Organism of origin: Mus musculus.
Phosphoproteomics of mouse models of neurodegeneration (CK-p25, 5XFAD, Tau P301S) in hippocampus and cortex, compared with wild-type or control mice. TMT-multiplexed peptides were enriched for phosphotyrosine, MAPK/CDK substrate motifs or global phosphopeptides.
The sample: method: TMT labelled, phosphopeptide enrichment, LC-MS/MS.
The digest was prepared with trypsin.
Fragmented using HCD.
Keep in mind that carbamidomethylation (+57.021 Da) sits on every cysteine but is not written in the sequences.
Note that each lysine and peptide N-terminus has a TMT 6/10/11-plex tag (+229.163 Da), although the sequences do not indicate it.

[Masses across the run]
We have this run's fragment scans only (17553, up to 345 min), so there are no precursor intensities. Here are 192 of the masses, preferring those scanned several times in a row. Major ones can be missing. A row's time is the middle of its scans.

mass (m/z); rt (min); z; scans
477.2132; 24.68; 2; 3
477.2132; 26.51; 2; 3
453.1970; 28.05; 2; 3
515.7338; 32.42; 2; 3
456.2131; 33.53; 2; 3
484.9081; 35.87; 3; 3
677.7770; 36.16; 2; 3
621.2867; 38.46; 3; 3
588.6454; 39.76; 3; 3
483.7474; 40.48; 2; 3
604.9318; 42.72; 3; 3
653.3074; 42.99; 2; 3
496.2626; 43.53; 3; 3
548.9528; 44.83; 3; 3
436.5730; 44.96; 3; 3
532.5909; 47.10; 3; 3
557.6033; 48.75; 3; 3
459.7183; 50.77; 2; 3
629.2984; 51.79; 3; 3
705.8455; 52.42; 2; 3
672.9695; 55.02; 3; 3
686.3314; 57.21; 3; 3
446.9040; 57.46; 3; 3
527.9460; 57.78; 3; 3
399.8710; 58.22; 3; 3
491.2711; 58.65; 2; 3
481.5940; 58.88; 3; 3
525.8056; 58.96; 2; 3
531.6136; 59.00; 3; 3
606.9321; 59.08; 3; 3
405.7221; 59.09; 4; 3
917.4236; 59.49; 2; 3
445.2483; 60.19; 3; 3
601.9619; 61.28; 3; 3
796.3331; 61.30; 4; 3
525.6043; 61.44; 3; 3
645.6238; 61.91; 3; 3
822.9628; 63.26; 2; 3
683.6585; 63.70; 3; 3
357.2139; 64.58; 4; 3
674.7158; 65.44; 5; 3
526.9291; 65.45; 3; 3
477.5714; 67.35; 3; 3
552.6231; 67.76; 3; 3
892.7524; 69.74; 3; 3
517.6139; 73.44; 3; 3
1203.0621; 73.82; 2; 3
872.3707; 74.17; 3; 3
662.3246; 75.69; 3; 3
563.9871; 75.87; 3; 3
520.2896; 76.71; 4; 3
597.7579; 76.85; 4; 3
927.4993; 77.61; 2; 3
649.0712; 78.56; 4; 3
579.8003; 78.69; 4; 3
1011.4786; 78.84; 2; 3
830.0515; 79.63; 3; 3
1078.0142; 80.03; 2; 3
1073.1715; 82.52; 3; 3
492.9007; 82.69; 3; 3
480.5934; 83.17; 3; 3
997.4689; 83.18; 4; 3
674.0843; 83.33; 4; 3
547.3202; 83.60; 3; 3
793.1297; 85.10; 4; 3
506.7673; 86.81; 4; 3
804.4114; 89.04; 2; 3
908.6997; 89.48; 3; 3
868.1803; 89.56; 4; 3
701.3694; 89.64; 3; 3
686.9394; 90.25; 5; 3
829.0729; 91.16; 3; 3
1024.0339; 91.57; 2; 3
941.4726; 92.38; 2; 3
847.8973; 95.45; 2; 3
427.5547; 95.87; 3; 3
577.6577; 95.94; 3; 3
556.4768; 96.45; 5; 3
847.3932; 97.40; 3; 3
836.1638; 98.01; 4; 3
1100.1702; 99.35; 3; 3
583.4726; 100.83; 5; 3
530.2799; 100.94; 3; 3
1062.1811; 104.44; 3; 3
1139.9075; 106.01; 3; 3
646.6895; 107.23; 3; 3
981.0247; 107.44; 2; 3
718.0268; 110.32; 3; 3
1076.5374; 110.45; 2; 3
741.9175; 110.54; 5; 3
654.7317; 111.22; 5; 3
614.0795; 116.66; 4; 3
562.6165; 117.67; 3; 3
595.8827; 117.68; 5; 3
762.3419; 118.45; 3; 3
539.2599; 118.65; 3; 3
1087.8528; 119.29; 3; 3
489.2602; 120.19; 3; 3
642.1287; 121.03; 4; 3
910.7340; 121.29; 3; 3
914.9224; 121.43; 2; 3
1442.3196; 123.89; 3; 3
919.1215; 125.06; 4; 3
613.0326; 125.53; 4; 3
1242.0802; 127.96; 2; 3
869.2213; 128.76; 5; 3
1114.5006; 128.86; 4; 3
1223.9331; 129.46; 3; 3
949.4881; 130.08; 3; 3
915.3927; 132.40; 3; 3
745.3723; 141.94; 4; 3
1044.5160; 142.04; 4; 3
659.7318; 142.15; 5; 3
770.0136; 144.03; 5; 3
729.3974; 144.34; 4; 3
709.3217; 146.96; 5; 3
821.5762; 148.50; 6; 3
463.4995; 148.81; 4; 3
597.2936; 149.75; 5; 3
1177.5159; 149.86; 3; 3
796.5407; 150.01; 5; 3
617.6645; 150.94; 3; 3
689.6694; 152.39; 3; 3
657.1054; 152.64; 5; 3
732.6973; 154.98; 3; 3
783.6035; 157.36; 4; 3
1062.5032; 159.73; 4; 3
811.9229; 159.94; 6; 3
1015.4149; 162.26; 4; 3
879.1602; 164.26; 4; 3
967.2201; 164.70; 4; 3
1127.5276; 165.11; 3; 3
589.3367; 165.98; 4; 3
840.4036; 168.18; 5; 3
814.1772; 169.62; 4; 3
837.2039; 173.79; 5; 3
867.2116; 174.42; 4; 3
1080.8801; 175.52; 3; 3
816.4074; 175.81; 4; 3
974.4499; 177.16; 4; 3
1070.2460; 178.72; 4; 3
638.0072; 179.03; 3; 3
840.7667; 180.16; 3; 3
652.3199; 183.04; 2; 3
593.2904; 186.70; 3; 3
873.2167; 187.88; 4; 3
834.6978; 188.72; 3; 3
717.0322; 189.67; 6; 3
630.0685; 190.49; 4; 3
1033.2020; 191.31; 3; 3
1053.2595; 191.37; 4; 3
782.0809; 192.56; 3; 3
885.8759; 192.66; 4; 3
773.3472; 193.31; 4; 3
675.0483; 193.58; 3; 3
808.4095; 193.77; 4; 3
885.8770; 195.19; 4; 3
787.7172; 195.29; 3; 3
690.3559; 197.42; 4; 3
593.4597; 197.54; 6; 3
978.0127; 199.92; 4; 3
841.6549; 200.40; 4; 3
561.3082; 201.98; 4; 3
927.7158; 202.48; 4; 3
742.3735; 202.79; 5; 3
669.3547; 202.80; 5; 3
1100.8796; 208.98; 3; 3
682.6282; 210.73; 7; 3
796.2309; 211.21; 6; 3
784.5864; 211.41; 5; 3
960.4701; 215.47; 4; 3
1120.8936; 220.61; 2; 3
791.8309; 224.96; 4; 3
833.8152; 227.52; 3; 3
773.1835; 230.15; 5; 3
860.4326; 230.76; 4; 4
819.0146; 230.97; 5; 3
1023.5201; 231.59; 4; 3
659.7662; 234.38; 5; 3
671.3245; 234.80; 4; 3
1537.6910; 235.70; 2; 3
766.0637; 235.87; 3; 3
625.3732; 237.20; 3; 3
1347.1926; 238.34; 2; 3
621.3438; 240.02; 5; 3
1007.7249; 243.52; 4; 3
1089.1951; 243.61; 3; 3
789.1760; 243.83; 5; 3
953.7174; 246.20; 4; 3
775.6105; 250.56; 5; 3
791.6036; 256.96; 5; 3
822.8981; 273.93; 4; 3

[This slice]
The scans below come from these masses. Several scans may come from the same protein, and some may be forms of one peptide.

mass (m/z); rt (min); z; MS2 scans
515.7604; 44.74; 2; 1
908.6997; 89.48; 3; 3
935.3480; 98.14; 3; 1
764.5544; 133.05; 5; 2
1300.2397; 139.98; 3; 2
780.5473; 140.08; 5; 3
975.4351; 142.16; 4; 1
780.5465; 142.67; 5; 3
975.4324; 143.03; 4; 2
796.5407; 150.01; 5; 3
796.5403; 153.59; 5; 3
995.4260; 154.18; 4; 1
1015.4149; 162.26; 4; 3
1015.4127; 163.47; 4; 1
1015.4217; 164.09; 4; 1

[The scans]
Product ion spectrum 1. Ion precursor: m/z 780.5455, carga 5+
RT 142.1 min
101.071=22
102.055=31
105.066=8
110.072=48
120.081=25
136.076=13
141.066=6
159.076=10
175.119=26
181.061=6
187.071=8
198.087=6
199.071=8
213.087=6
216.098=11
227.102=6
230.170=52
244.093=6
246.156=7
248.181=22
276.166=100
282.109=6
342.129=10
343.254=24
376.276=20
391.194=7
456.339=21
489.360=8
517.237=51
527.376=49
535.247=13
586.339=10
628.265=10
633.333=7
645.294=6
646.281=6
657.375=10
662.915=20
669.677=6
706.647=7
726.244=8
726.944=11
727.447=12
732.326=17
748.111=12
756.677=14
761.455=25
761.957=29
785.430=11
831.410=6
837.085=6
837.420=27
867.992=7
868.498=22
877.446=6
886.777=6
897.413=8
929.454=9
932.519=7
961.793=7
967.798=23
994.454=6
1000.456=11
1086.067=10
Identified fragments: y2 = 276.166, intact tag = 230.170, y5-H3PO4 = 517.237, b3 = 527.376, immonium H = 110.072, immonium E = 102.055, b10-H3PO4²⁺ M+1 = 761.957, y1 = 175.119, b10-H3PO4²⁺ = 761.455, immonium F = 120.081, b1 = 343.254, immonium Q = 101.071, b6 = 868.498, b2 = 456.339, b8²⁺ = 662.915, y7-H3PO4 = 732.326, b9²⁺ M+1 = 727.447, b9²⁺ = 726.944, int SQ = 216.098, int PED = 342.129, int AS = 159.076, y6-NH3 = 726.244, int DA = 187.071, y3 = 391.194, int PD = 213.087, b17³⁺ = 831.410, int SQ-H2O = 198.087, int AS-H2O = 141.066, int PE = 227.102, y6-H3PO4 = 645.294
Leading candidate: LLAPEDVKQS[Phospho]PDEFCHSDFEDASQGS[Phospho]DTR (low); LLAPEDVKQS[Phospho]PDEFCHSDFEDAS[Phospho]QGSDTR (very low); LLAPEDVKQSPDEFCHS[Phospho]DFEDASQGS[Phospho]DTR (very low)
Positional isomers that this scan does not fully resolve.

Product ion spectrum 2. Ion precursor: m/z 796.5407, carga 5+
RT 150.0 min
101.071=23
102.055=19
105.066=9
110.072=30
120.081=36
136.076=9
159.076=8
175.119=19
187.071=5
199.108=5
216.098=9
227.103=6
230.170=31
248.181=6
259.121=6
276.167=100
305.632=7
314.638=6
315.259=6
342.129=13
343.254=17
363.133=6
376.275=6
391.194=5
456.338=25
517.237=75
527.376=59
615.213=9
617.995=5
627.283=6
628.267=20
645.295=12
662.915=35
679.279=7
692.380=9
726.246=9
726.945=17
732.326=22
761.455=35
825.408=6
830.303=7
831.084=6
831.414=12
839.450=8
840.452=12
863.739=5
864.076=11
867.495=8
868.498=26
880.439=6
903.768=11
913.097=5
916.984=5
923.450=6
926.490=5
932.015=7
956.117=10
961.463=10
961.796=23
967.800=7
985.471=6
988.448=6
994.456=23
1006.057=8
Identified fragments: y2 = 276.167, y5-H3PO4 = 517.237, b3 = 527.376, immonium F = 120.081, b8²⁺ = 662.915, b10-H3PO4²⁺ = 761.455, intact tag = 230.170, immonium H = 110.072, b6 = 868.498, b2 = 456.338, immonium Q = 101.071, y7-H3PO4 = 732.326, immonium E = 102.055, y1 = 175.119, b9²⁺ = 726.945, b1 = 343.254, int PED = 342.129, y6-H3PO4 = 645.295, y6-NH3 = 726.246, y5 = 615.213, int SQ = 216.098, b12-H3PO4²⁺ = 867.495, int AS = 159.076, b13-H3PO4²⁺ = 932.015, y7 = 830.303, y5-H3PO4²⁺ = 259.121, int PE = 227.103, a1 = 315.259, y6-H2O²⁺ = 363.133, int DA = 187.071, y3 = 391.194, int PE-CO = 199.108
Leading candidate: LLAPEDVKQS[Phospho]PDEFCHS[Phospho]DFEDASQGS[Phospho]DTR (high)

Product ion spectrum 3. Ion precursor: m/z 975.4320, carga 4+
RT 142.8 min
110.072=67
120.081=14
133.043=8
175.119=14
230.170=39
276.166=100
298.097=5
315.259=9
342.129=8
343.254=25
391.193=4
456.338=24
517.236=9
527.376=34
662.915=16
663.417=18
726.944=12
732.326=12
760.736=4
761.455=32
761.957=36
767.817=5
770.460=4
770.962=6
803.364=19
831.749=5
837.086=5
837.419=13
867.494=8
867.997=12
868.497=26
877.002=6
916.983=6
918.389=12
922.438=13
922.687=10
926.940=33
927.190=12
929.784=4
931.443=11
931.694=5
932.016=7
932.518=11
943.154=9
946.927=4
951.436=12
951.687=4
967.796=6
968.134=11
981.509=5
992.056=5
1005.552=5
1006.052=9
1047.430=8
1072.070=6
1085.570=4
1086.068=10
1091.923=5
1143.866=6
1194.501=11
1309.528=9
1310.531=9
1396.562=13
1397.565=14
Against scan 2, this peptide measures about 79.97 Da lighter. The peaks in common include scan 2's b2, b3, b6, b8²⁺, b9²⁺, y1, y2 and y3.
Identified fragments: y2 = 276.166, immonium H = 110.072, intact tag = 230.170, b10-H3PO4²⁺ M+1 = 761.957, b3 = 527.376, b10-H3PO4²⁺ = 761.455, b6 = 868.497, b1 = 343.254, b2 = 456.338, y8-H3PO4 = 803.364, b8²⁺ M+1 = 663.417, b8²⁺ = 662.915, y1 = 175.119, y13-H3PO4 M+1 = 1397.565, immonium F = 120.081, y13-H3PO4 = 1396.562, b9²⁺ = 726.944, b12-H3PO4²⁺ M+1 = 867.997, y7-H3PO4 = 732.326, y9-H3PO4 = 918.389, b13-H3PO4²⁺ M+1 = 932.518, y11-H3PO4 = 1194.501, b15-H3PO4²⁺ M+1 = 1086.068, y5-H3PO4 = 517.236, y12-H3PO4 M+1 = 1310.531, b14-H3PO4²⁺ M+1 = 1006.052, a1 = 315.259, y12-H3PO4 = 1309.528, y10-H3PO4 = 1047.430, b12-H3PO4²⁺ = 867.494, immonium C(cam) = 133.043, int PED = 342.129, b13-H3PO4²⁺ = 932.016, b14-H3PO4²⁺ = 1005.552, int CH = 298.097, b15-H3PO4²⁺ = 1085.570, y3 = 391.193
Leading candidate: LLAPEDVKQS[Phospho]PDEFCHSDFEDASQGS[Phospho]DTR (high); LLAPEDVKQS[Phospho]PDEFCHSDFEDAS[Phospho]QGSDTR (very low)
Positional isomers that this scan does not fully resolve.

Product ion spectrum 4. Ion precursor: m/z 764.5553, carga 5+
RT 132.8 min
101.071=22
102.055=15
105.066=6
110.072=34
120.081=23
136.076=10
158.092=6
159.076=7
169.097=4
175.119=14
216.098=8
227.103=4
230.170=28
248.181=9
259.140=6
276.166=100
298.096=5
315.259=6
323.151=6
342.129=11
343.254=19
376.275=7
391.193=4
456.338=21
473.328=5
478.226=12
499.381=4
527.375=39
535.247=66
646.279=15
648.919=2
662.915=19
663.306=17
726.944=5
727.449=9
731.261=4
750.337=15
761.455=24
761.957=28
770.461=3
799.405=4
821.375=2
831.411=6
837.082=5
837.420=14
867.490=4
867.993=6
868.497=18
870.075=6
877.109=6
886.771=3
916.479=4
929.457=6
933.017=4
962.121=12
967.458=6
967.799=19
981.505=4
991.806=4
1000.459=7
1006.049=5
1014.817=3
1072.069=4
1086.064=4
Relative to scan 3, the neutral mass is about 79.96 Da lighter. Recurring here: that scan's b2, b3, b6, b8²⁺, b9²⁺, y1, y2 and y3.
Identified fragments: y2 = 276.166, y5 = 535.247, b3 = 527.375, immonium H = 110.072, b10-H3PO4²⁺ M+1 = 761.957, intact tag = 230.170, b10-H3PO4²⁺ = 761.455, immonium F = 120.081, immonium Q = 101.071, b2 = 456.338, b1 = 343.254, b8²⁺ = 662.915, b6 = 868.497, y6 = 663.306, immonium E = 102.055, y7 = 750.337, y6-NH3 = 646.279, y1 = 175.119, y4 = 478.226, int PED = 342.129, int SQ = 216.098, int AS = 159.076, y2-NH3 = 259.140, y1-NH3 = 158.092, b12-H3PO4²⁺ M+1 = 867.993, a1 = 315.259, y6-H2O²⁺ = 323.151, b9²⁺ = 726.944, int CH = 298.096, y3 = 391.193, int PE = 227.103, b12-H3PO4²⁺ = 867.490, a3 = 499.381, int AP = 169.097, b12²⁺ = 916.479, y8 = 821.375
Leading candidate: LLAPEDVKQS[Phospho]PDEFCHSDFEDASQGSDTR (high); LLAPEDVKQSPDEFCHS[Phospho]DFEDASQGSDTR (very low)
Positional isomers that this scan does not fully resolve.

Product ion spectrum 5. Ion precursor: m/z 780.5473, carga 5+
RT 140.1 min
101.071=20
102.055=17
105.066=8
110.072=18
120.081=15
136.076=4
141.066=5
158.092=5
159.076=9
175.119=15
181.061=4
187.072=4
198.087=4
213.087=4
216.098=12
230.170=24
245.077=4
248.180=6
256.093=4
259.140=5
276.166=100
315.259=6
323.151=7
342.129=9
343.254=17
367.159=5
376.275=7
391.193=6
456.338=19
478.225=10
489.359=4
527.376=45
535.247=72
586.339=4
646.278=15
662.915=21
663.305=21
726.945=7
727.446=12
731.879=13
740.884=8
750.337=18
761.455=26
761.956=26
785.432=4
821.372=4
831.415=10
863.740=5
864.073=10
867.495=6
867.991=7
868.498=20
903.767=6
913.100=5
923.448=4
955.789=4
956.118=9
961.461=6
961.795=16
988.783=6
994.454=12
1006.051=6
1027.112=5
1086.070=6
The same neutral mass as scan 3, at another charge, but 3 min earlier. A modification may sit on another residue here, which would move the fragments between the two sites. Recurring here: that scan's b2, b3, b6, b8²⁺, b9²⁺, y1, y2 and y3.
Identified fragments: y2 = 276.166, y5 = 535.247, b3 = 527.376, b10-H3PO4²⁺ M+1 = 761.956, b10-H3PO4²⁺ = 761.455, intact tag = 230.170, b8²⁺ = 662.915, y6 = 663.305, b6 = 868.498, immonium Q = 101.071, b2 = 456.338, y7 = 750.337, immonium H = 110.072, immonium E = 102.055, b1 = 343.254, y1 = 175.119, y6-NH3 = 646.278, immonium F = 120.081, int SQ = 216.098, b9²⁺ M+1 = 727.446, y4 = 478.225, int PED = 342.129, int AS = 159.076, b12-H3PO4²⁺ M+1 = 867.991, b9²⁺ = 726.945, y6-H2O²⁺ = 323.151, a1 = 315.259, b12-H3PO4²⁺ = 867.495, y3 = 391.193, y1-NH3 = 158.092, y7-NH3²⁺ = 367.159, y2-NH3 = 259.140, int AS-H2O = 141.066, int DA = 187.072, int SQ-H2O = 198.087, y8 = 821.372, int ED = 245.077, int PD = 213.087
Leading candidate: LLAPEDVKQS[Phospho]PDEFCHS[Phospho]DFEDASQGSDTR (very high)

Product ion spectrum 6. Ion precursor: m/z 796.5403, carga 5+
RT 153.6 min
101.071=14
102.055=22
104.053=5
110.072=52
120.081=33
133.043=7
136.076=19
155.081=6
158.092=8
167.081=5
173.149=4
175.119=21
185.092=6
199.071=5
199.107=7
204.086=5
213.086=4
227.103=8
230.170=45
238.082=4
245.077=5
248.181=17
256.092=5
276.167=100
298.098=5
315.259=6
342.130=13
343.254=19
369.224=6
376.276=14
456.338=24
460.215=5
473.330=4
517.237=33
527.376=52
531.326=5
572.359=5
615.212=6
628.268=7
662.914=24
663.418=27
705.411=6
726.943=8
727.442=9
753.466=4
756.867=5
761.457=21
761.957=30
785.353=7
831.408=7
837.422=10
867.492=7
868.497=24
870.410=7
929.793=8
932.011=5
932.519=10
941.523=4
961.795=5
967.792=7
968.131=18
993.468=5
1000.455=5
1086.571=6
The same precursor as scan 2, but 4 min later. A modification may sit on another residue here, which would move the fragments between the two sites. Shared peaks include that scan's b2, b3, b6, b8²⁺, b9²⁺, y1, y2 and y5.
Identified fragments: y2 = 276.167, b3 = 527.376, immonium H = 110.072, intact tag = 230.170, immonium F = 120.081, y5-H3PO4 = 517.237, b10-H3PO4²⁺ M+1 = 761.957, b8²⁺ M+1 = 663.418, b8²⁺ = 662.914, b6 = 868.497, b2 = 456.338, immonium E = 102.055, y1 = 175.119, b10-H3PO4²⁺ = 761.457, b1 = 343.254, immonium Q = 101.071, int PED = 342.130, b13-H3PO4²⁺ M+1 = 932.519, b9²⁺ M+1 = 727.442, int PE = 227.103, y1-NH3 = 158.092, b9²⁺ = 726.943, b17³⁺ = 831.408, immonium C(cam) = 133.043, b12-H3PO4²⁺ = 867.492, int PE-CO = 199.107, int PD-CO = 185.092, a1 = 315.259, y5 = 615.212, int CH = 298.098, int ED = 245.077, y4-H3PO4 = 460.215, b13-H3PO4²⁺ = 932.011, int DVK = 572.359, int PD = 213.086, b5 = 753.466
Leading candidate: LLAPEDVKQS[Phospho]PDEFCHSDFEDAS[Phospho]QGS[Phospho]DTR (low); LLAPEDVKQS[Phospho]PDEFCHS[Phospho]DFEDASQGS[Phospho]DTR (very low)
Positional isomers that this scan does not fully resolve.

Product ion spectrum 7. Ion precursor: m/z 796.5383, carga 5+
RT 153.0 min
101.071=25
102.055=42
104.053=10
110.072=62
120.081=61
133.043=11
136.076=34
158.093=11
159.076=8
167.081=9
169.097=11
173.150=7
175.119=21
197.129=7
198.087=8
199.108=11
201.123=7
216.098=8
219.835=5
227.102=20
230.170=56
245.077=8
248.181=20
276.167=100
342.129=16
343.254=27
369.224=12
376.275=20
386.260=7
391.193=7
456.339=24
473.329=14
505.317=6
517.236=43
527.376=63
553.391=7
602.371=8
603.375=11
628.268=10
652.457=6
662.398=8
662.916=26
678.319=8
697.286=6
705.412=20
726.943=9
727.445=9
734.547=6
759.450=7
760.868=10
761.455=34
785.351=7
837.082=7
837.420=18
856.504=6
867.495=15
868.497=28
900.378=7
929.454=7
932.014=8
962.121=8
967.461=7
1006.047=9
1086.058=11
Same precursor as scan 2, but 3 min later. A modification may sit on another residue here, which would move the fragments between the two sites. Recurring here: that scan's b2, b3, b6, b8²⁺, b9²⁺, y1, y2 and y3.
Identified fragments: y2 = 276.167, b3 = 527.376, immonium H = 110.072, immonium F = 120.081, intact tag = 230.170, y5-H3PO4 = 517.236, immonium E = 102.055, b10-H3PO4²⁺ = 761.455, b6 = 868.497, b1 = 343.254, b8²⁺ = 662.916, immonium Q = 101.071, b2 = 456.339, y1 = 175.119, int PE = 227.102, int PED = 342.129, b12-H3PO4²⁺ = 867.495, int PE-CO = 199.108, y1-NH3 = 158.093, immonium C(cam) = 133.043, int AP = 169.097, b9²⁺ M+1 = 727.445, b9²⁺ = 726.943, b13-H3PO4²⁺ = 932.014, int ED = 245.077, y3 = 391.193
Leading candidate: LLAPEDVKQS[Phospho]PDEFCHSDFEDAS[Phospho]QGS[Phospho]DTR (low); LLAPEDVKQS[Phospho]PDEFCHS[Phospho]DFEDASQGS[Phospho]DTR (very low)
Positional isomers that this scan does not fully resolve.

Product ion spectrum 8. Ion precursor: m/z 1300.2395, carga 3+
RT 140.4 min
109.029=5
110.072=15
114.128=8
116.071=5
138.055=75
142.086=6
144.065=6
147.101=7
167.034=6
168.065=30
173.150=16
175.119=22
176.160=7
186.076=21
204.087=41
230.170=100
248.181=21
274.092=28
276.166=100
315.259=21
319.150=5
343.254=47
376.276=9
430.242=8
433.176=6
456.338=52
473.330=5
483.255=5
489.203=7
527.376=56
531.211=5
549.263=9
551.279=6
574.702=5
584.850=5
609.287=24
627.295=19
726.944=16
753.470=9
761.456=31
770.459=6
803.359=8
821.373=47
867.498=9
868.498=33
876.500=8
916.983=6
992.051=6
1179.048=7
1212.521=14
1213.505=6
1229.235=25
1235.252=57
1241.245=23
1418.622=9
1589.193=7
The same neutral mass as scan 3, in a different charge state, but 2 min earlier. A modification may sit on another residue here, which would move the fragments between the two sites. The peaks in common include scan 3's b1, b2, b3, b6, b9²⁺, y1 and y2.
Identified fragments: y2 = 276.166, intact tag = 230.170, b3 = 527.376, b2 = 456.338, b1 = 343.254, y8 = 821.373, b6 = 868.498, b10-H3PO4²⁺ = 761.456, y1 = 175.119, a1 = 315.259, b9²⁺ = 726.944, immonium H = 110.072, y11 = 1212.521, b5 = 753.470, b12-H3PO4²⁺ = 867.498, y8-H2O = 803.359
Leading candidate: LLAPEDVKQS[Phospho]PDEFCHS[Phospho]DFEDASQGSDTR (high)

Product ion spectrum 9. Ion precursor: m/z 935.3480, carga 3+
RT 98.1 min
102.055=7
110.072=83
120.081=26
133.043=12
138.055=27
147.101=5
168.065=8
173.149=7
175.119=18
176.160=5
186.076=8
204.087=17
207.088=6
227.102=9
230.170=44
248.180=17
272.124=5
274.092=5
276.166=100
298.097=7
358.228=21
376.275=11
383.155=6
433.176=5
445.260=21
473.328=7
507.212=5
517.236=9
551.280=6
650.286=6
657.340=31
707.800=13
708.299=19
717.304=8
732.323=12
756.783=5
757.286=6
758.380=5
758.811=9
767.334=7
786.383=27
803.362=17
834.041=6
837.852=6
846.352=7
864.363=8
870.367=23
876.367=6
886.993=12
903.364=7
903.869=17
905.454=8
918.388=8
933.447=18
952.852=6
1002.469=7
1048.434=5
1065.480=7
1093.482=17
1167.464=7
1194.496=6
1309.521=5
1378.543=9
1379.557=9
Identified fragments: y2 = 276.166, immonium H = 110.072, intact tag = 230.170, b4 = 657.340, b5 = 786.383, immonium F = 120.081, b1 = 358.228, b2 = 445.260, b10-H3PO4²⁺ M+1 = 708.299, b6 = 933.447, y1 = 175.119, y8-H3PO4 = 803.362, b7 = 1093.482, b10-H3PO4²⁺ = 707.800, immonium C(cam) = 133.043, y7-H3PO4 = 732.323, y5-H3PO4 = 517.236, y9-H3PO4 = 918.388, a6 = 905.454, a7 = 1065.480, int CH = 298.097, immonium E = 102.055, b13-H3PO4²⁺ = 903.364, b10²⁺ M+1 = 757.286, b9-H3PO4²⁺ = 650.286, y11-H3PO4 = 1194.496, y12-H3PO4 = 1309.521, b10²⁺ = 756.783
Leading candidate: QSPDEFCHS[Phospho]DFEDASQGS[Phospho]DTR (high); QSPDEFCHS[Phospho]DFEDAS[Phospho]QGSDTR (very low)
Positional isomers that this scan does not fully resolve.

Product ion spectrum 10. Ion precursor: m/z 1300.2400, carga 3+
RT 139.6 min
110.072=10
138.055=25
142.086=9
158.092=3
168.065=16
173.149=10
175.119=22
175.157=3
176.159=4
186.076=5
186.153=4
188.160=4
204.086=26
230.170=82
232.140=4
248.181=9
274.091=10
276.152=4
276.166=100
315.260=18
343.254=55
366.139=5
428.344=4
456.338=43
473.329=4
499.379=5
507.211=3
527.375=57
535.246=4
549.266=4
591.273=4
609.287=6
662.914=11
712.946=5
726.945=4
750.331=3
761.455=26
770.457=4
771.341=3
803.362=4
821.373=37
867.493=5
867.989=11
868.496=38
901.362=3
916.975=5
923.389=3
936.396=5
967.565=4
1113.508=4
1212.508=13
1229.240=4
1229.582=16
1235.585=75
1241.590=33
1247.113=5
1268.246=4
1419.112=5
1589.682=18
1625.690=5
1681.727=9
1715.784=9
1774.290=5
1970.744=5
Same neutral mass as scan 3, at another charge, but 3 min earlier. A modification may sit on another residue here, which would move the fragments between the two sites. The peaks in common include that scan's b1, b2, b3, b6, b8²⁺, b9²⁺, y1 and y2.
Identified fragments: y2 = 276.166, intact tag = 230.170, b3 = 527.375, b1 = 343.254, b2 = 456.338, b6 = 868.496, y8 = 821.373, b10-H3PO4²⁺ = 761.455, y1 = 175.119, a1 = 315.260, y11 = 1212.508, b12-H3PO4²⁺ M+1 = 867.989, b8²⁺ = 662.914, immonium H = 110.072, a3 = 499.379, b12-H3PO4²⁺ = 867.493, y9 = 936.396, y8-H2O = 803.362, b9²⁺ = 726.945, y5 = 535.246, a2 = 428.344, b7 = 967.565, y7 = 750.331, y1-NH3 = 158.092
Leading candidate: LLAPEDVKQS[Phospho]PDEFCHS[Phospho]DFEDASQGSDTR (very high)

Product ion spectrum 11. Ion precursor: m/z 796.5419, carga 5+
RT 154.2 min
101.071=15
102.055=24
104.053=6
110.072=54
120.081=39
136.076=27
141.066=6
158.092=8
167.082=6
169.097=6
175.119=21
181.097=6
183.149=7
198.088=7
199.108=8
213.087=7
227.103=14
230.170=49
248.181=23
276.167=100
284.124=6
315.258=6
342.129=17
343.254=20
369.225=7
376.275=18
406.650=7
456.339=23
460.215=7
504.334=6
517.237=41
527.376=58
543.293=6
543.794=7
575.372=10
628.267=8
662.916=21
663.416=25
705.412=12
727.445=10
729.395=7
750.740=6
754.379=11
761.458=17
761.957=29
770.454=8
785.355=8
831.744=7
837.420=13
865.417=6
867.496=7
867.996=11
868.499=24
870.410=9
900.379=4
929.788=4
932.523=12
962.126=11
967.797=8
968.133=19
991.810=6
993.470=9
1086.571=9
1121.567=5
The same precursor as scan 2, but 4 min later. A modification may sit on another residue here, which would move the fragments between the two sites. Recurring here: scan 2's b1, b2, b3, b6, b8²⁺, y1 and y2.
Identified fragments: y2 = 276.167, b3 = 527.376, immonium H = 110.072, intact tag = 230.170, y5-H3PO4 = 517.237, immonium F = 120.081, b10-H3PO4²⁺ M+1 = 761.957, b8²⁺ M+1 = 663.416, b6 = 868.499, immonium E = 102.055, b2 = 456.339, b8²⁺ = 662.916, y1 = 175.119, b1 = 343.254, b10-H3PO4²⁺ = 761.458, int PED = 342.129, immonium Q = 101.071, int PE = 227.103, b12-H3PO4²⁺ M+1 = 867.996, y1-NH3 = 158.092, int PE-CO = 199.108, int PD = 213.087, y7-H3PO4²⁺ = 406.650, b12-H3PO4²⁺ = 867.496, y4-H3PO4 = 460.215, int AP = 169.097, a1 = 315.258
Leading candidate: LLAPEDVKQS[Phospho]PDEFCHSDFEDAS[Phospho]QGS[Phospho]DTR (moderate); LLAPEDVKQS[Phospho]PDEFCHS[Phospho]DFEDASQGS[Phospho]DTR (very low)
Positional isomers that this scan does not fully resolve.

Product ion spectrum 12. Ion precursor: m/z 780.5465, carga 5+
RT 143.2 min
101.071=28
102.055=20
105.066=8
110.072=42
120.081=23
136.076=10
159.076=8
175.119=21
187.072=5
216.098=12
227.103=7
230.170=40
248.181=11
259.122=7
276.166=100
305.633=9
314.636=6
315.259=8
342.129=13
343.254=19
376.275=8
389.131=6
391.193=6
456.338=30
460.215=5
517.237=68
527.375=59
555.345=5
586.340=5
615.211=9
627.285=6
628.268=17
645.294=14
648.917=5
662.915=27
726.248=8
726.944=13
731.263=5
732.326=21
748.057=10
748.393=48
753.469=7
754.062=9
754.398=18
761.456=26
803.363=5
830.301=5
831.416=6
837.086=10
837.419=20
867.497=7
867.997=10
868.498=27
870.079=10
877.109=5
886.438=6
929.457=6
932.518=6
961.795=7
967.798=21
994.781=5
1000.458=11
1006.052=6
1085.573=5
The same neutral mass as scan 8, at another charge, but 3 min later. A modification may sit on another residue here, which would move the fragments between the two sites. Recurring here: that scan's b1, b2, b3, b5, b6, b9²⁺, y1 and y2.
Identified fragments: y2 = 276.166, y5-H3PO4 = 517.237, b3 = 527.375, immonium H = 110.072, intact tag = 230.170, b2 = 456.338, immonium Q = 101.071, b6 = 868.498, b8²⁺ = 662.915, b10-H3PO4²⁺ = 761.456, immonium F = 120.081, y1 = 175.119, y7-H3PO4 = 732.326, immonium E = 102.055, b1 = 343.254, y6-H3PO4 = 645.294, b9²⁺ = 726.944, int PED = 342.129, int SQ = 216.098, b12-H3PO4²⁺ M+1 = 867.997, y5 = 615.211, int AS = 159.076, a1 = 315.259, y6-NH3 = 726.248, int PE = 227.103, y5-H3PO4²⁺ = 259.122, b5 = 753.469, b12-H3PO4²⁺ = 867.497, y3 = 391.193, y8-H3PO4 = 803.363, y4-H3PO4 = 460.215, b15-H3PO4²⁺ = 1085.573, int DA = 187.072, y7 = 830.301
Leading candidate: LLAPEDVKQS[Phospho]PDEFCHSDFEDASQGS[Phospho]DTR (very high)

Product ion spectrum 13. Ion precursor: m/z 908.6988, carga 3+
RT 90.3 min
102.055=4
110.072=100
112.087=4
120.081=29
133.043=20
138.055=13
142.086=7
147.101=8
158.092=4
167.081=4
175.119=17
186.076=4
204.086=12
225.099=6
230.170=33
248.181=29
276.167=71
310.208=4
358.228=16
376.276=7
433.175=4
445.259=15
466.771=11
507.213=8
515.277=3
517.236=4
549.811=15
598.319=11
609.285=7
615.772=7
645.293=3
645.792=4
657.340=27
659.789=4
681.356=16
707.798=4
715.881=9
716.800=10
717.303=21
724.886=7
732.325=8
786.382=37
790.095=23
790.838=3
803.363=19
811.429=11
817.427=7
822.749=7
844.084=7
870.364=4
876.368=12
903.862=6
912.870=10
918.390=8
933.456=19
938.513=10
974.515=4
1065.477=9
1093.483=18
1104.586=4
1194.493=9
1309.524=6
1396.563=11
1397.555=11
Against scan 9, this peptide measures about 79.95 Da lighter. Shared peaks include that scan's b1, b2, b4, b5, b6, b7, y1 and y2. Moved by the same mass, divided by the ion's charge: that scan's b10²⁺ to 716.800.
Identified fragments: immonium H = 110.072, y2 = 276.167, b5 = 786.382, intact tag = 230.170, immonium F = 120.081, b4 = 657.340, immonium C(cam) = 133.043, y8-H3PO4 = 803.363, b6 = 933.456, b7 = 1093.483, y1 = 175.119, b1 = 358.228, b2 = 445.259, y13-H3PO4 M+1 = 1397.555, y13-H3PO4 = 1396.563, b10²⁺ = 716.800, y11-H3PO4 = 1194.493, y9-H3PO4 = 918.390, y7-H3PO4 = 732.325, b8²⁺ = 615.772, int HS = 225.099, b13-NH3²⁺ = 903.862, y12-H3PO4 = 1309.524, immonium R-NH3 = 112.087, immonium E = 102.055, y1-NH3 = 158.092, y5-H3PO4 = 517.236, b10-H2O²⁺ = 707.798, y6-H3PO4 = 645.293
Leading candidate: QSPDEFCHSDFEDASQGS[Phospho]DTR (high); QSPDEFCHSDFEDAS[Phospho]QGSDTR (very low)
Positional isomers that this scan does not fully resolve.

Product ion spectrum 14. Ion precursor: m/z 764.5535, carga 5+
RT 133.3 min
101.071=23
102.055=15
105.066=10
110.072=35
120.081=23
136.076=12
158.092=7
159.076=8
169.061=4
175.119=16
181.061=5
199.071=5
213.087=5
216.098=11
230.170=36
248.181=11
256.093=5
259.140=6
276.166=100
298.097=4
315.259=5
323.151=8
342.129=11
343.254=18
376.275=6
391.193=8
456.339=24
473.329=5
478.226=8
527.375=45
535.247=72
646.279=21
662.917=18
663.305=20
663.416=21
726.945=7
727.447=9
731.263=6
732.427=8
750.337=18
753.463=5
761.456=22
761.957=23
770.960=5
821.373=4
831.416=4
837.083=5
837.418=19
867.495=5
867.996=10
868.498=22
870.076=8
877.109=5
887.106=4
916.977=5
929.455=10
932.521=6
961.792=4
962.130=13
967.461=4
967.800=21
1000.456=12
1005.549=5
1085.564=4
Same precursor as scan 4. The peaks in common include that scan's y1, y2, y3, y4, y5, y6, y7 and y8.
Identified fragments: y2 = 276.166, y5 = 535.247, b3 = 527.375, intact tag = 230.170, immonium H = 110.072, b2 = 456.339, b10-H3PO4²⁺ M+1 = 761.957, immonium F = 120.081, immonium Q = 101.071, b10-H3PO4²⁺ = 761.456, b6 = 868.498, y6-NH3 = 646.279, b8²⁺ M+1 = 663.416, y6 = 663.305, y7 = 750.337, b8²⁺ = 662.917, b1 = 343.254, y1 = 175.119, immonium E = 102.055, int SQ = 216.098, int PED = 342.129, b12-H3PO4²⁺ M+1 = 867.996, b9²⁺ M+1 = 727.447, int AS = 159.076, y6-H2O²⁺ = 323.151, y4 = 478.226, y3 = 391.193, y1-NH3 = 158.092, b9²⁺ = 726.945, y2-NH3 = 259.140, a1 = 315.259, b12-H3PO4²⁺ = 867.495, b14-H3PO4²⁺ = 1005.549, int PD = 213.087, b15-H3PO4²⁺ = 1085.564, y8 = 821.373, int CH = 298.097
Leading candidate: LLAPEDVKQS[Phospho]PDEFCHSDFEDASQGSDTR (very high)

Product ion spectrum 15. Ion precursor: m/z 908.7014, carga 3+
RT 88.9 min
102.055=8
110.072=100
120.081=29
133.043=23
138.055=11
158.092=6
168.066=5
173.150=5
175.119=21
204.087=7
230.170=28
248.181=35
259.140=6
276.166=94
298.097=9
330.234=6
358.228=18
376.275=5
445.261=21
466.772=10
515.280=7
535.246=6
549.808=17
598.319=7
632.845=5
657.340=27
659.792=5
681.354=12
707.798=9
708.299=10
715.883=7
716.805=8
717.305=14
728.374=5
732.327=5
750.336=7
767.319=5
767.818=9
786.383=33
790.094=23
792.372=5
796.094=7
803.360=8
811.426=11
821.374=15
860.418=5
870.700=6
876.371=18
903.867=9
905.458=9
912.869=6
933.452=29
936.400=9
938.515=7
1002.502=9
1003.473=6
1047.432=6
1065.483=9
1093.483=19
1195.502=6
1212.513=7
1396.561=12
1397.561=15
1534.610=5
Same precursor as scan 13. A modification may sit on another residue here, which would move the fragments between the two sites. Recurring here: that scan's b1, b2, b4, b5, b6, b7, y1 and y2.
Identified fragments: immonium H = 110.072, y2 = 276.166, b5 = 786.383, immonium F = 120.081, b6 = 933.452, intact tag = 230.170, b4 = 657.340, immonium C(cam) = 133.043, y1 = 175.119, b2 = 445.261, b7 = 1093.483, b1 = 358.228, y8 = 821.374, y13-H3PO4 M+1 = 1397.561, y13-H3PO4 = 1396.561, b10-H3PO4²⁺ M+1 = 708.299, a6 = 905.458, b10-H3PO4²⁺ = 707.798, a7 = 1065.483, int CH = 298.097, y9 = 936.400, y14-H3PO4²⁺ M+1 = 767.818, y8-H2O = 803.360, immonium E = 102.055, y11 = 1212.513, y7 = 750.336, y10-H2O = 1047.432, y5 = 535.246, a1 = 330.234, y1-NH3 = 158.092, y2-NH3 = 259.140, y14-H3PO4²⁺ = 767.319, y7-H2O = 732.327
Leading candidate: QSPDEFCHS[Phospho]DFEDASQGSDTR (very high)

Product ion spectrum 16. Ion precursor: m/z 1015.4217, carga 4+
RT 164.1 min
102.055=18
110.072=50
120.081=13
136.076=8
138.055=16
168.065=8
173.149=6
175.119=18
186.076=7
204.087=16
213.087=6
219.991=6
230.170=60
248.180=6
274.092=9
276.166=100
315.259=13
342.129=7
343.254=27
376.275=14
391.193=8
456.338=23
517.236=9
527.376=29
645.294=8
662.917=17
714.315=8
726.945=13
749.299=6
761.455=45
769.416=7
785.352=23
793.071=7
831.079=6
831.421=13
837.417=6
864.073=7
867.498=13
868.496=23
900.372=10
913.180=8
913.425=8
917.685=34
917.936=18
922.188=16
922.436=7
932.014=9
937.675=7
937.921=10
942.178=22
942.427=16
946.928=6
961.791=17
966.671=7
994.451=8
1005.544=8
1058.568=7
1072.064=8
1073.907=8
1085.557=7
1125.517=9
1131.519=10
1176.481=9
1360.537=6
Compared with scan 2, this peptide measures about 79.99 Da heavier. The peaks in common include that scan's b2, b3, b6, b8²⁺, b9²⁺, y1, y2 and y3.
Identified fragments: y2 = 276.166, intact tag = 230.170, immonium H = 110.072, b10-H3PO4²⁺ = 761.455, b3 = 527.376, b1 = 343.254, b6 = 868.496, b2 = 456.338, immonium E = 102.055, y1 = 175.119, b8²⁺ = 662.917, b9²⁺ = 726.945, b12-H3PO4²⁺ = 867.498, immonium F = 120.081, a1 = 315.259, b13-H3PO4²⁺ = 932.014, y5-H3PO4 = 517.236, y6-H3PO4 = 645.294, b14-H3PO4²⁺ = 1005.544, y3 = 391.193, b15-H3PO4²⁺ = 1085.557, int PED = 342.129, int PD = 213.087
Leading candidate: LLAPEDVKQS[Phospho]PDEFCHS[Phospho]DFEDAS[Phospho]QGS[Phospho]DTR (very high)

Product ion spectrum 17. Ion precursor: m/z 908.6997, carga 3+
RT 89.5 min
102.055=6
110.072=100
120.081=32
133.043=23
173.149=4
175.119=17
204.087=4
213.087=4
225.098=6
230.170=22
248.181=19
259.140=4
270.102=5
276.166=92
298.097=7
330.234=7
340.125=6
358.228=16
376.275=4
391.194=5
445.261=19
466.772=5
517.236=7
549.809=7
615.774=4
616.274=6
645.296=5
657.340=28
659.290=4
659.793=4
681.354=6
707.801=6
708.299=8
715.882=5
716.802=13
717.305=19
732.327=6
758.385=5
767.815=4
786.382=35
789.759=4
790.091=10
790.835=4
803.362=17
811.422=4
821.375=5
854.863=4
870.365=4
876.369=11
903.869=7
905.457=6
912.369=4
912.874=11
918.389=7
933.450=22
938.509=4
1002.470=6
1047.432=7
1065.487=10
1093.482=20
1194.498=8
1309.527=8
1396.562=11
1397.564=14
Same precursor as scan 13. Shared peaks include that scan's b4, b5, b6, b7, b8²⁺, b10²⁺, y1 and y2.
Identified fragments: immonium H = 110.072, y2 = 276.166, b5 = 786.382, immonium F = 120.081, b4 = 657.340, immonium C(cam) = 133.043, intact tag = 230.170, b6 = 933.450, b7 = 1093.482, b2 = 445.261, b10²⁺ M+1 = 717.305, y1 = 175.119, y8-H3PO4 = 803.362, b1 = 358.228, y13-H3PO4 M+1 = 1397.564, b10²⁺ = 716.802, y13-H3PO4 = 1396.562, a7 = 1065.487, y12-H3PO4 = 1309.527, y11-H3PO4 = 1194.498, b10-H2O²⁺ M+1 = 708.299, y9-H3PO4 = 918.389, y5-H3PO4 = 517.236, y10-H3PO4 = 1047.432, int CH = 298.097, a1 = 330.234, a6 = 905.457, immonium E = 102.055, b10-H2O²⁺ = 707.801, y7-H3PO4 = 732.327, int HS = 225.098, b8²⁺ M+1 = 616.274, int HSD = 340.125, a5 = 758.385, y6-H3PO4 = 645.296, int CH-CO = 270.102, y3 = 391.194, b12²⁺ = 854.863, b9²⁺ M+1 = 659.793, b9²⁺ = 659.290, b8²⁺ = 615.774, b13²⁺ = 912.369, int PD = 213.087, y2-NH3 = 259.140
Leading candidate: QSPDEFCHSDFEDASQGS[Phospho]DTR (high)

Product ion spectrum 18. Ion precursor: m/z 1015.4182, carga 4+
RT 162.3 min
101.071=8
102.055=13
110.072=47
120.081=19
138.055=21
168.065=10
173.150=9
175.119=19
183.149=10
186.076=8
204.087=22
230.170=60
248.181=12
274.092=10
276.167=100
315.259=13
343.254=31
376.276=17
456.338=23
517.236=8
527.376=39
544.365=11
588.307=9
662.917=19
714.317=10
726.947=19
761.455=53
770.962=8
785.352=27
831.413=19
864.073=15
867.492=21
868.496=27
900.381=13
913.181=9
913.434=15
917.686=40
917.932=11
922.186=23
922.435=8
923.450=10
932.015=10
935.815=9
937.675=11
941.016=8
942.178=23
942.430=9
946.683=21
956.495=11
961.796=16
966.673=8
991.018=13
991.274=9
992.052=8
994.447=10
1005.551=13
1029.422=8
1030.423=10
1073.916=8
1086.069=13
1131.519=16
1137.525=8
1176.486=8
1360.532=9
The same precursor as scan 16, but 2 min earlier. The peaks in common include scan 16's b1, b2, b3, b6, b8²⁺, b9²⁺, y1 and y2.
Identified fragments: y2 = 276.167, intact tag = 230.170, b10-H3PO4²⁺ = 761.455, immonium H = 110.072, b3 = 527.376, b1 = 343.254, b6 = 868.496, b2 = 456.338, b12-H3PO4²⁺ = 867.492, b8²⁺ = 662.917, b9²⁺ = 726.947, immonium F = 120.081, y1 = 175.119, b14-H3PO4²⁺ = 1005.551, immonium E = 102.055, a1 = 315.259, b13-H3PO4²⁺ = 932.015, immonium Q = 101.071, y5-H3PO4 = 517.236
Leading candidate: LLAPEDVKQS[Phospho]PDEFCHS[Phospho]DFEDAS[Phospho]QGS[Phospho]DTR (high)

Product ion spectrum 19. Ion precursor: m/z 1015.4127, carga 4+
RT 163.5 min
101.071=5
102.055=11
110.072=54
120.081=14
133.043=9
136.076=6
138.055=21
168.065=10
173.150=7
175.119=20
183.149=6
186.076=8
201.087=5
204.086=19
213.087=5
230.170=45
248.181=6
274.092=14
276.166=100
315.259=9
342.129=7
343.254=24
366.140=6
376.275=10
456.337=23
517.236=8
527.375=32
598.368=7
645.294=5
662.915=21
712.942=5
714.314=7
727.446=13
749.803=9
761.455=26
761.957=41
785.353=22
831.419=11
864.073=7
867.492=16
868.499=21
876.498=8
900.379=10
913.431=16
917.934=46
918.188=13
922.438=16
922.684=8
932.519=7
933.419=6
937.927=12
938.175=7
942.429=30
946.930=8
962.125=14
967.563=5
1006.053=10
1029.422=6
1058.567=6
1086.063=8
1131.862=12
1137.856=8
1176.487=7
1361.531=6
Same precursor as scan 18. Recurring here: that scan's b1, b2, b3, b6, b8²⁺, y1 and y2.
Identified fragments: y2 = 276.166, immonium H = 110.072, intact tag = 230.170, b10-H3PO4²⁺ M+1 = 761.957, b3 = 527.375, b10-H3PO4²⁺ = 761.455, b1 = 343.254, b2 = 456.337, b6 = 868.499, b8²⁺ = 662.915, y1 = 175.119, b12-H3PO4²⁺ = 867.492, immonium F = 120.081, immonium E = 102.055, a1 = 315.259, immonium C(cam) = 133.043, y5-H3PO4 = 517.236, int PED = 342.129, immonium Q = 101.071, y6-H3PO4 = 645.294, b7 = 967.563
Leading candidate: LLAPEDVKQS[Phospho]PDEFCHS[Phospho]DFEDAS[Phospho]QGS[Phospho]DTR (moderate)

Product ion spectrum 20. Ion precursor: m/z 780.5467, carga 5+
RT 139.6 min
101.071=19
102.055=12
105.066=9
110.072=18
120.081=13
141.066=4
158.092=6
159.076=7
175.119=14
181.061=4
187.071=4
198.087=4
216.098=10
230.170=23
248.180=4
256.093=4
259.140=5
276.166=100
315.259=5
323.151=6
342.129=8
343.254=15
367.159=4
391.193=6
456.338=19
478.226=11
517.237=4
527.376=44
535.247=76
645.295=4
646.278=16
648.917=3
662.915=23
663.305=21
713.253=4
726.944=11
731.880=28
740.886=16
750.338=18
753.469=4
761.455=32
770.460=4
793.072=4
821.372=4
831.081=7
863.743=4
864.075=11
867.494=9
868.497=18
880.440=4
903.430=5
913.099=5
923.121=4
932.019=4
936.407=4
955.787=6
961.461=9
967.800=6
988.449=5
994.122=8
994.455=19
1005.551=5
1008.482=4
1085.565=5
Same neutral mass as scan 8, at another charge. Recurring here: scan 8's b2, b3, b5, b6, b9²⁺, y1, y2 and y8.
Identified fragments: y2 = 276.166, y5 = 535.247, b3 = 527.376, b10-H3PO4²⁺ = 761.455, b8²⁺ = 662.915, intact tag = 230.170, y6 = 663.305, immonium Q = 101.071, b2 = 456.338, b6 = 868.497, y7 = 750.338, immonium H = 110.072, y6-NH3 = 646.278, b1 = 343.254, y1 = 175.119, immonium F = 120.081, immonium E = 102.055, b9²⁺ = 726.944, y4 = 478.226, int SQ = 216.098, b12-H3PO4²⁺ = 867.494, int PED = 342.129, int AS = 159.076, y6-H2O²⁺ = 323.151, y1-NH3 = 158.092, y3 = 391.193, b15-H3PO4²⁺ = 1085.565, y2-NH3 = 259.140, a1 = 315.259, b14-H3PO4²⁺ = 1005.551, int DA = 187.071, y9 = 936.407, y7-NH3²⁺ = 367.159, int SQ-H2O = 198.087, b13-H3PO4²⁺ = 932.019, b5 = 753.469, y5-H2O = 517.237, int AS-H2O = 141.066, y6-H2O = 645.295, y8 = 821.372
Leading candidate: LLAPEDVKQS[Phospho]PDEFCHS[Phospho]DFEDASQGSDTR (very high)

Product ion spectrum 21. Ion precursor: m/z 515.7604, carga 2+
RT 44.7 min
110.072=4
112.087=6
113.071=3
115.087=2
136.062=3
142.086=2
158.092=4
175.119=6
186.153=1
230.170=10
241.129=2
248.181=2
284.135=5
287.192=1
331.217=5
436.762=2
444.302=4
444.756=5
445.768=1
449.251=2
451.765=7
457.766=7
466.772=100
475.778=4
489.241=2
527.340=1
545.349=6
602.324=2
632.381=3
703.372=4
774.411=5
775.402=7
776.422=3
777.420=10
Identified fragments: precursor-H3PO4²⁺ = 466.772, intact tag = 230.170, y1 = 175.119, b3 = 545.349, immonium R-NH3 = 112.087, b1 = 331.217, b2 = 444.302, y1-NH3 = 158.092, b4 = 632.381, y6-H3PO4 = 602.324, y5-H3PO4 = 489.241, b3-H2O = 527.340
Leading candidate: TLTSGS[Phospho]R (high); TLTS[Phospho]GSR (very low)
Positional isomers that this scan does not fully resolve.

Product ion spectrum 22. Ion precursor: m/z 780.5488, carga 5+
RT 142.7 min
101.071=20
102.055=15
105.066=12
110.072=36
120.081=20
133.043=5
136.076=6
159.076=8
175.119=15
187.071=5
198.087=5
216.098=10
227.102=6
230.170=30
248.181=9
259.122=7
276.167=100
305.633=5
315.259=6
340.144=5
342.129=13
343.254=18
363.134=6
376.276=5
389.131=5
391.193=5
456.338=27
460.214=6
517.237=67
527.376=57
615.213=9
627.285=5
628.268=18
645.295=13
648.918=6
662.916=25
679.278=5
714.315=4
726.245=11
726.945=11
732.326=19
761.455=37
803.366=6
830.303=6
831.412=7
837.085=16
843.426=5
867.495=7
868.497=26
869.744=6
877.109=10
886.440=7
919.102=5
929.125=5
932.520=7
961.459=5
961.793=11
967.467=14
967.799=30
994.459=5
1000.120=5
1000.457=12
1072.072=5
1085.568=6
The same precursor as scan 5, but 3 min later. A modification may sit on another residue here, which would move the fragments between the two sites. Shared peaks include that scan's b2, b3, b6, b8²⁺, b9²⁺, y1, y2 and y3.
Identified fragments: y2 = 276.167, y5-H3PO4 = 517.237, b3 = 527.376, b10-H3PO4²⁺ = 761.455, immonium H = 110.072, intact tag = 230.170, b2 = 456.338, b6 = 868.497, b8²⁺ = 662.916, immonium Q = 101.071, immonium F = 120.081, y7-H3PO4 = 732.326, b1 = 343.254, y1 = 175.119, immonium E = 102.055, int PED = 342.129, y6-H3PO4 = 645.295, b21³⁺ M+1 = 1000.457, b9²⁺ = 726.945, y6-NH3 = 726.245, int SQ = 216.098, y5 = 615.213, int AS = 159.076, b12-H3PO4²⁺ = 867.495, y5-H3PO4²⁺ = 259.122, y8-H3PO4 = 803.366, y4-H3PO4 = 460.214, b18³⁺ = 869.744, y7 = 830.303, y6-H2O²⁺ = 363.134, b15-H3PO4²⁺ = 1085.568, a1 = 315.259, int PE = 227.102, b21³⁺ = 1000.120, immonium C(cam) = 133.043, y3 = 391.193, int DA = 187.071, int SQ-H2O = 198.087
Leading candidate: LLAPEDVKQS[Phospho]PDEFCHSDFEDASQGS[Phospho]DTR (very high)

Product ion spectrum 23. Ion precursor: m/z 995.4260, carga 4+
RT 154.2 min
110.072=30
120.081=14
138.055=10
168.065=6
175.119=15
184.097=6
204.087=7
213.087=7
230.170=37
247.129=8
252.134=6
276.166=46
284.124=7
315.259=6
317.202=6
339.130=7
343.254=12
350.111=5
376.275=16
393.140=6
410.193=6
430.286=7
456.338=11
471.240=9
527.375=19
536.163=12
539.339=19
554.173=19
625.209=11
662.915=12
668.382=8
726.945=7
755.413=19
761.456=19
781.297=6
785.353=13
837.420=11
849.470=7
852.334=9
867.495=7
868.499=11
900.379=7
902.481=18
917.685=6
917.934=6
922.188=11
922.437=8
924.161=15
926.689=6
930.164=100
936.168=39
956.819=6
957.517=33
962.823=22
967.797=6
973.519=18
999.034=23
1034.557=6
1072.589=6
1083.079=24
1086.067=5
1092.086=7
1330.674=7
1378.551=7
Identified fragments: y2 = 276.166, intact tag = 230.170, immonium H = 110.072, b10-H3PO4²⁺ = 761.456, b3 = 527.375, y1 = 175.119, immonium F = 120.081, b1 = 343.254, b8²⁺ = 662.915, b2 = 456.338, b6 = 868.499, b9²⁺ = 726.945, b12-H3PO4²⁺ = 867.495, a1 = 315.259
Leading candidate: LLAPEDVKQS[Phospho]PDEFCHSDFEDAS[Phospho]QGS[Phospho]DTR (very low); LLAPEDVKQS[Phospho]PDEFCHS[Phospho]DFEDAS[Phospho]QGSDTR (very low); LLAPEDVKQS[Phospho]PDEFCHS[Phospho]DFEDASQGS[Phospho]DTR (very low)
Positional isomers that this scan does not fully resolve.

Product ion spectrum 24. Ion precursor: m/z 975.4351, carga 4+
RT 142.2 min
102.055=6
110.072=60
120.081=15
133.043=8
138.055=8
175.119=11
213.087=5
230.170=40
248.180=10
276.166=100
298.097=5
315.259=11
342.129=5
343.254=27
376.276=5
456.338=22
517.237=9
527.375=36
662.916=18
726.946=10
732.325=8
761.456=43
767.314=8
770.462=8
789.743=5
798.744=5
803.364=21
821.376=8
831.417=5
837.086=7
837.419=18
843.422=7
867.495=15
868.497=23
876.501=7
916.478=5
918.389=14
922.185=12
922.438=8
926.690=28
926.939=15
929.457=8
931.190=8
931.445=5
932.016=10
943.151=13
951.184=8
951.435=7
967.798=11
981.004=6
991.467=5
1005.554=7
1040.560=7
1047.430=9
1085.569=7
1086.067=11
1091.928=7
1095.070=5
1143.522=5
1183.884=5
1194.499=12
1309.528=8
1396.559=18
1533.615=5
Same neutral mass as scan 22, at another charge. Recurring here: scan 22's b1, b2, b3, b6, b8²⁺, b9²⁺, y1 and y2.
Identified fragments: y2 = 276.166, immonium H = 110.072, b10-H3PO4²⁺ = 761.456, intact tag = 230.170, b3 = 527.375, b1 = 343.254, b6 = 868.497, b2 = 456.338, y8-H3PO4 = 803.364, b8²⁺ = 662.916, y13-H3PO4 = 1396.559, b12-H3PO4²⁺ = 867.495, immonium F = 120.081, y9-H3PO4 = 918.389, y11-H3PO4 = 1194.499, y1 = 175.119, b15-H3PO4²⁺ M+1 = 1086.067, a1 = 315.259, b13-H3PO4²⁺ = 932.016, b9²⁺ = 726.946, y5-H3PO4 = 517.237, y10-H3PO4 = 1047.430, y14-H3PO4²⁺ = 767.314, y7-H3PO4 = 732.325, y12-H3PO4 = 1309.528, immonium C(cam) = 133.043, b15-H3PO4²⁺ = 1085.569, b14-H3PO4²⁺ = 1005.554, immonium E = 102.055, b13²⁺ = 981.004, int PED = 342.129, y14-H3PO4 = 1533.615, int CH = 298.097, int PD = 213.087, b12²⁺ = 916.478
Leading candidate: LLAPEDVKQS[Phospho]PDEFCHSDFEDASQGS[Phospho]DTR (high); LLAPEDVKQS[Phospho]PDEFCHSDFEDAS[Phospho]QGSDTR (very low)
Positional isomers that this scan does not fully resolve.

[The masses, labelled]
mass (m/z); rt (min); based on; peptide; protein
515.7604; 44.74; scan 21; TLTSGS[Phospho]R (site uncertain); Kctd16
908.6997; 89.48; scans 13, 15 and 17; QSPDEFCHS[Phospho]DFEDASQGSDTR; Kctd16
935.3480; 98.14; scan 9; QSPDEFCHS[Phospho]DFEDASQGS[Phospho]DTR (site uncertain); Kctd16
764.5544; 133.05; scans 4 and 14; LLAPEDVKQS[Phospho]PDEFCHSDFEDASQGSDTR; Kctd16
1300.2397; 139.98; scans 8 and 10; LLAPEDVKQS[Phospho]PDEFCHS[Phospho]DFEDASQGSDTR; Kctd16
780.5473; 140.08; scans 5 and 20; LLAPEDVKQS[Phospho]PDEFCHS[Phospho]DFEDASQGSDTR; Kctd16
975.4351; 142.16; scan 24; LLAPEDVKQS[Phospho]PDEFCHSDFEDASQGS[Phospho]DTR (site uncertain); Kctd16
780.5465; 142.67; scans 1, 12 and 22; LLAPEDVKQS[Phospho]PDEFCHSDFEDASQGS[Phospho]DTR; Kctd16
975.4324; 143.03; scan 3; LLAPEDVKQS[Phospho]PDEFCHSDFEDASQGS[Phospho]DTR (site uncertain); Kctd16
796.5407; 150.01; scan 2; LLAPEDVKQS[Phospho]PDEFCHS[Phospho]DFEDASQGS[Phospho]DTR; Kctd16
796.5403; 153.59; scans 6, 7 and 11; LLAPEDVKQS[Phospho]PDEFCHSDFEDAS[Phospho]QGS[Phospho]DTR (site uncertain); Kctd16
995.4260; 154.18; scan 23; LLAPEDVKQS[Phospho]PDEFCHSDFEDAS[Phospho]QGS[Phospho]DTR (site uncertain); Kctd16
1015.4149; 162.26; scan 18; LLAPEDVKQS[Phospho]PDEFCHS[Phospho]DFEDAS[Phospho]QGS[Phospho]DTR; Kctd16
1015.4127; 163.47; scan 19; LLAPEDVKQS[Phospho]PDEFCHS[Phospho]DFEDAS[Phospho]QGS[Phospho]DTR (uncertain); Kctd16, if the peptide is right
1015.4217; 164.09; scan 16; LLAPEDVKQS[Phospho]PDEFCHS[Phospho]DFEDAS[Phospho]QGS[Phospho]DTR; Kctd16

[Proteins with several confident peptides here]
- Scans 1, 2, 3, 4, 5, 6, 7, 8, 9, 10, 11, 12, 13, 14, 15, 16, 17, 18, 20, 21, 22, 23 and 24: 3 peptides of BTB/POZ domain-containing protein KCTD16 (Kctd16, Q5DTY9). These scans cover residues 121-149 and 367-373 of its 427 residues. Scan 19 may belong here too.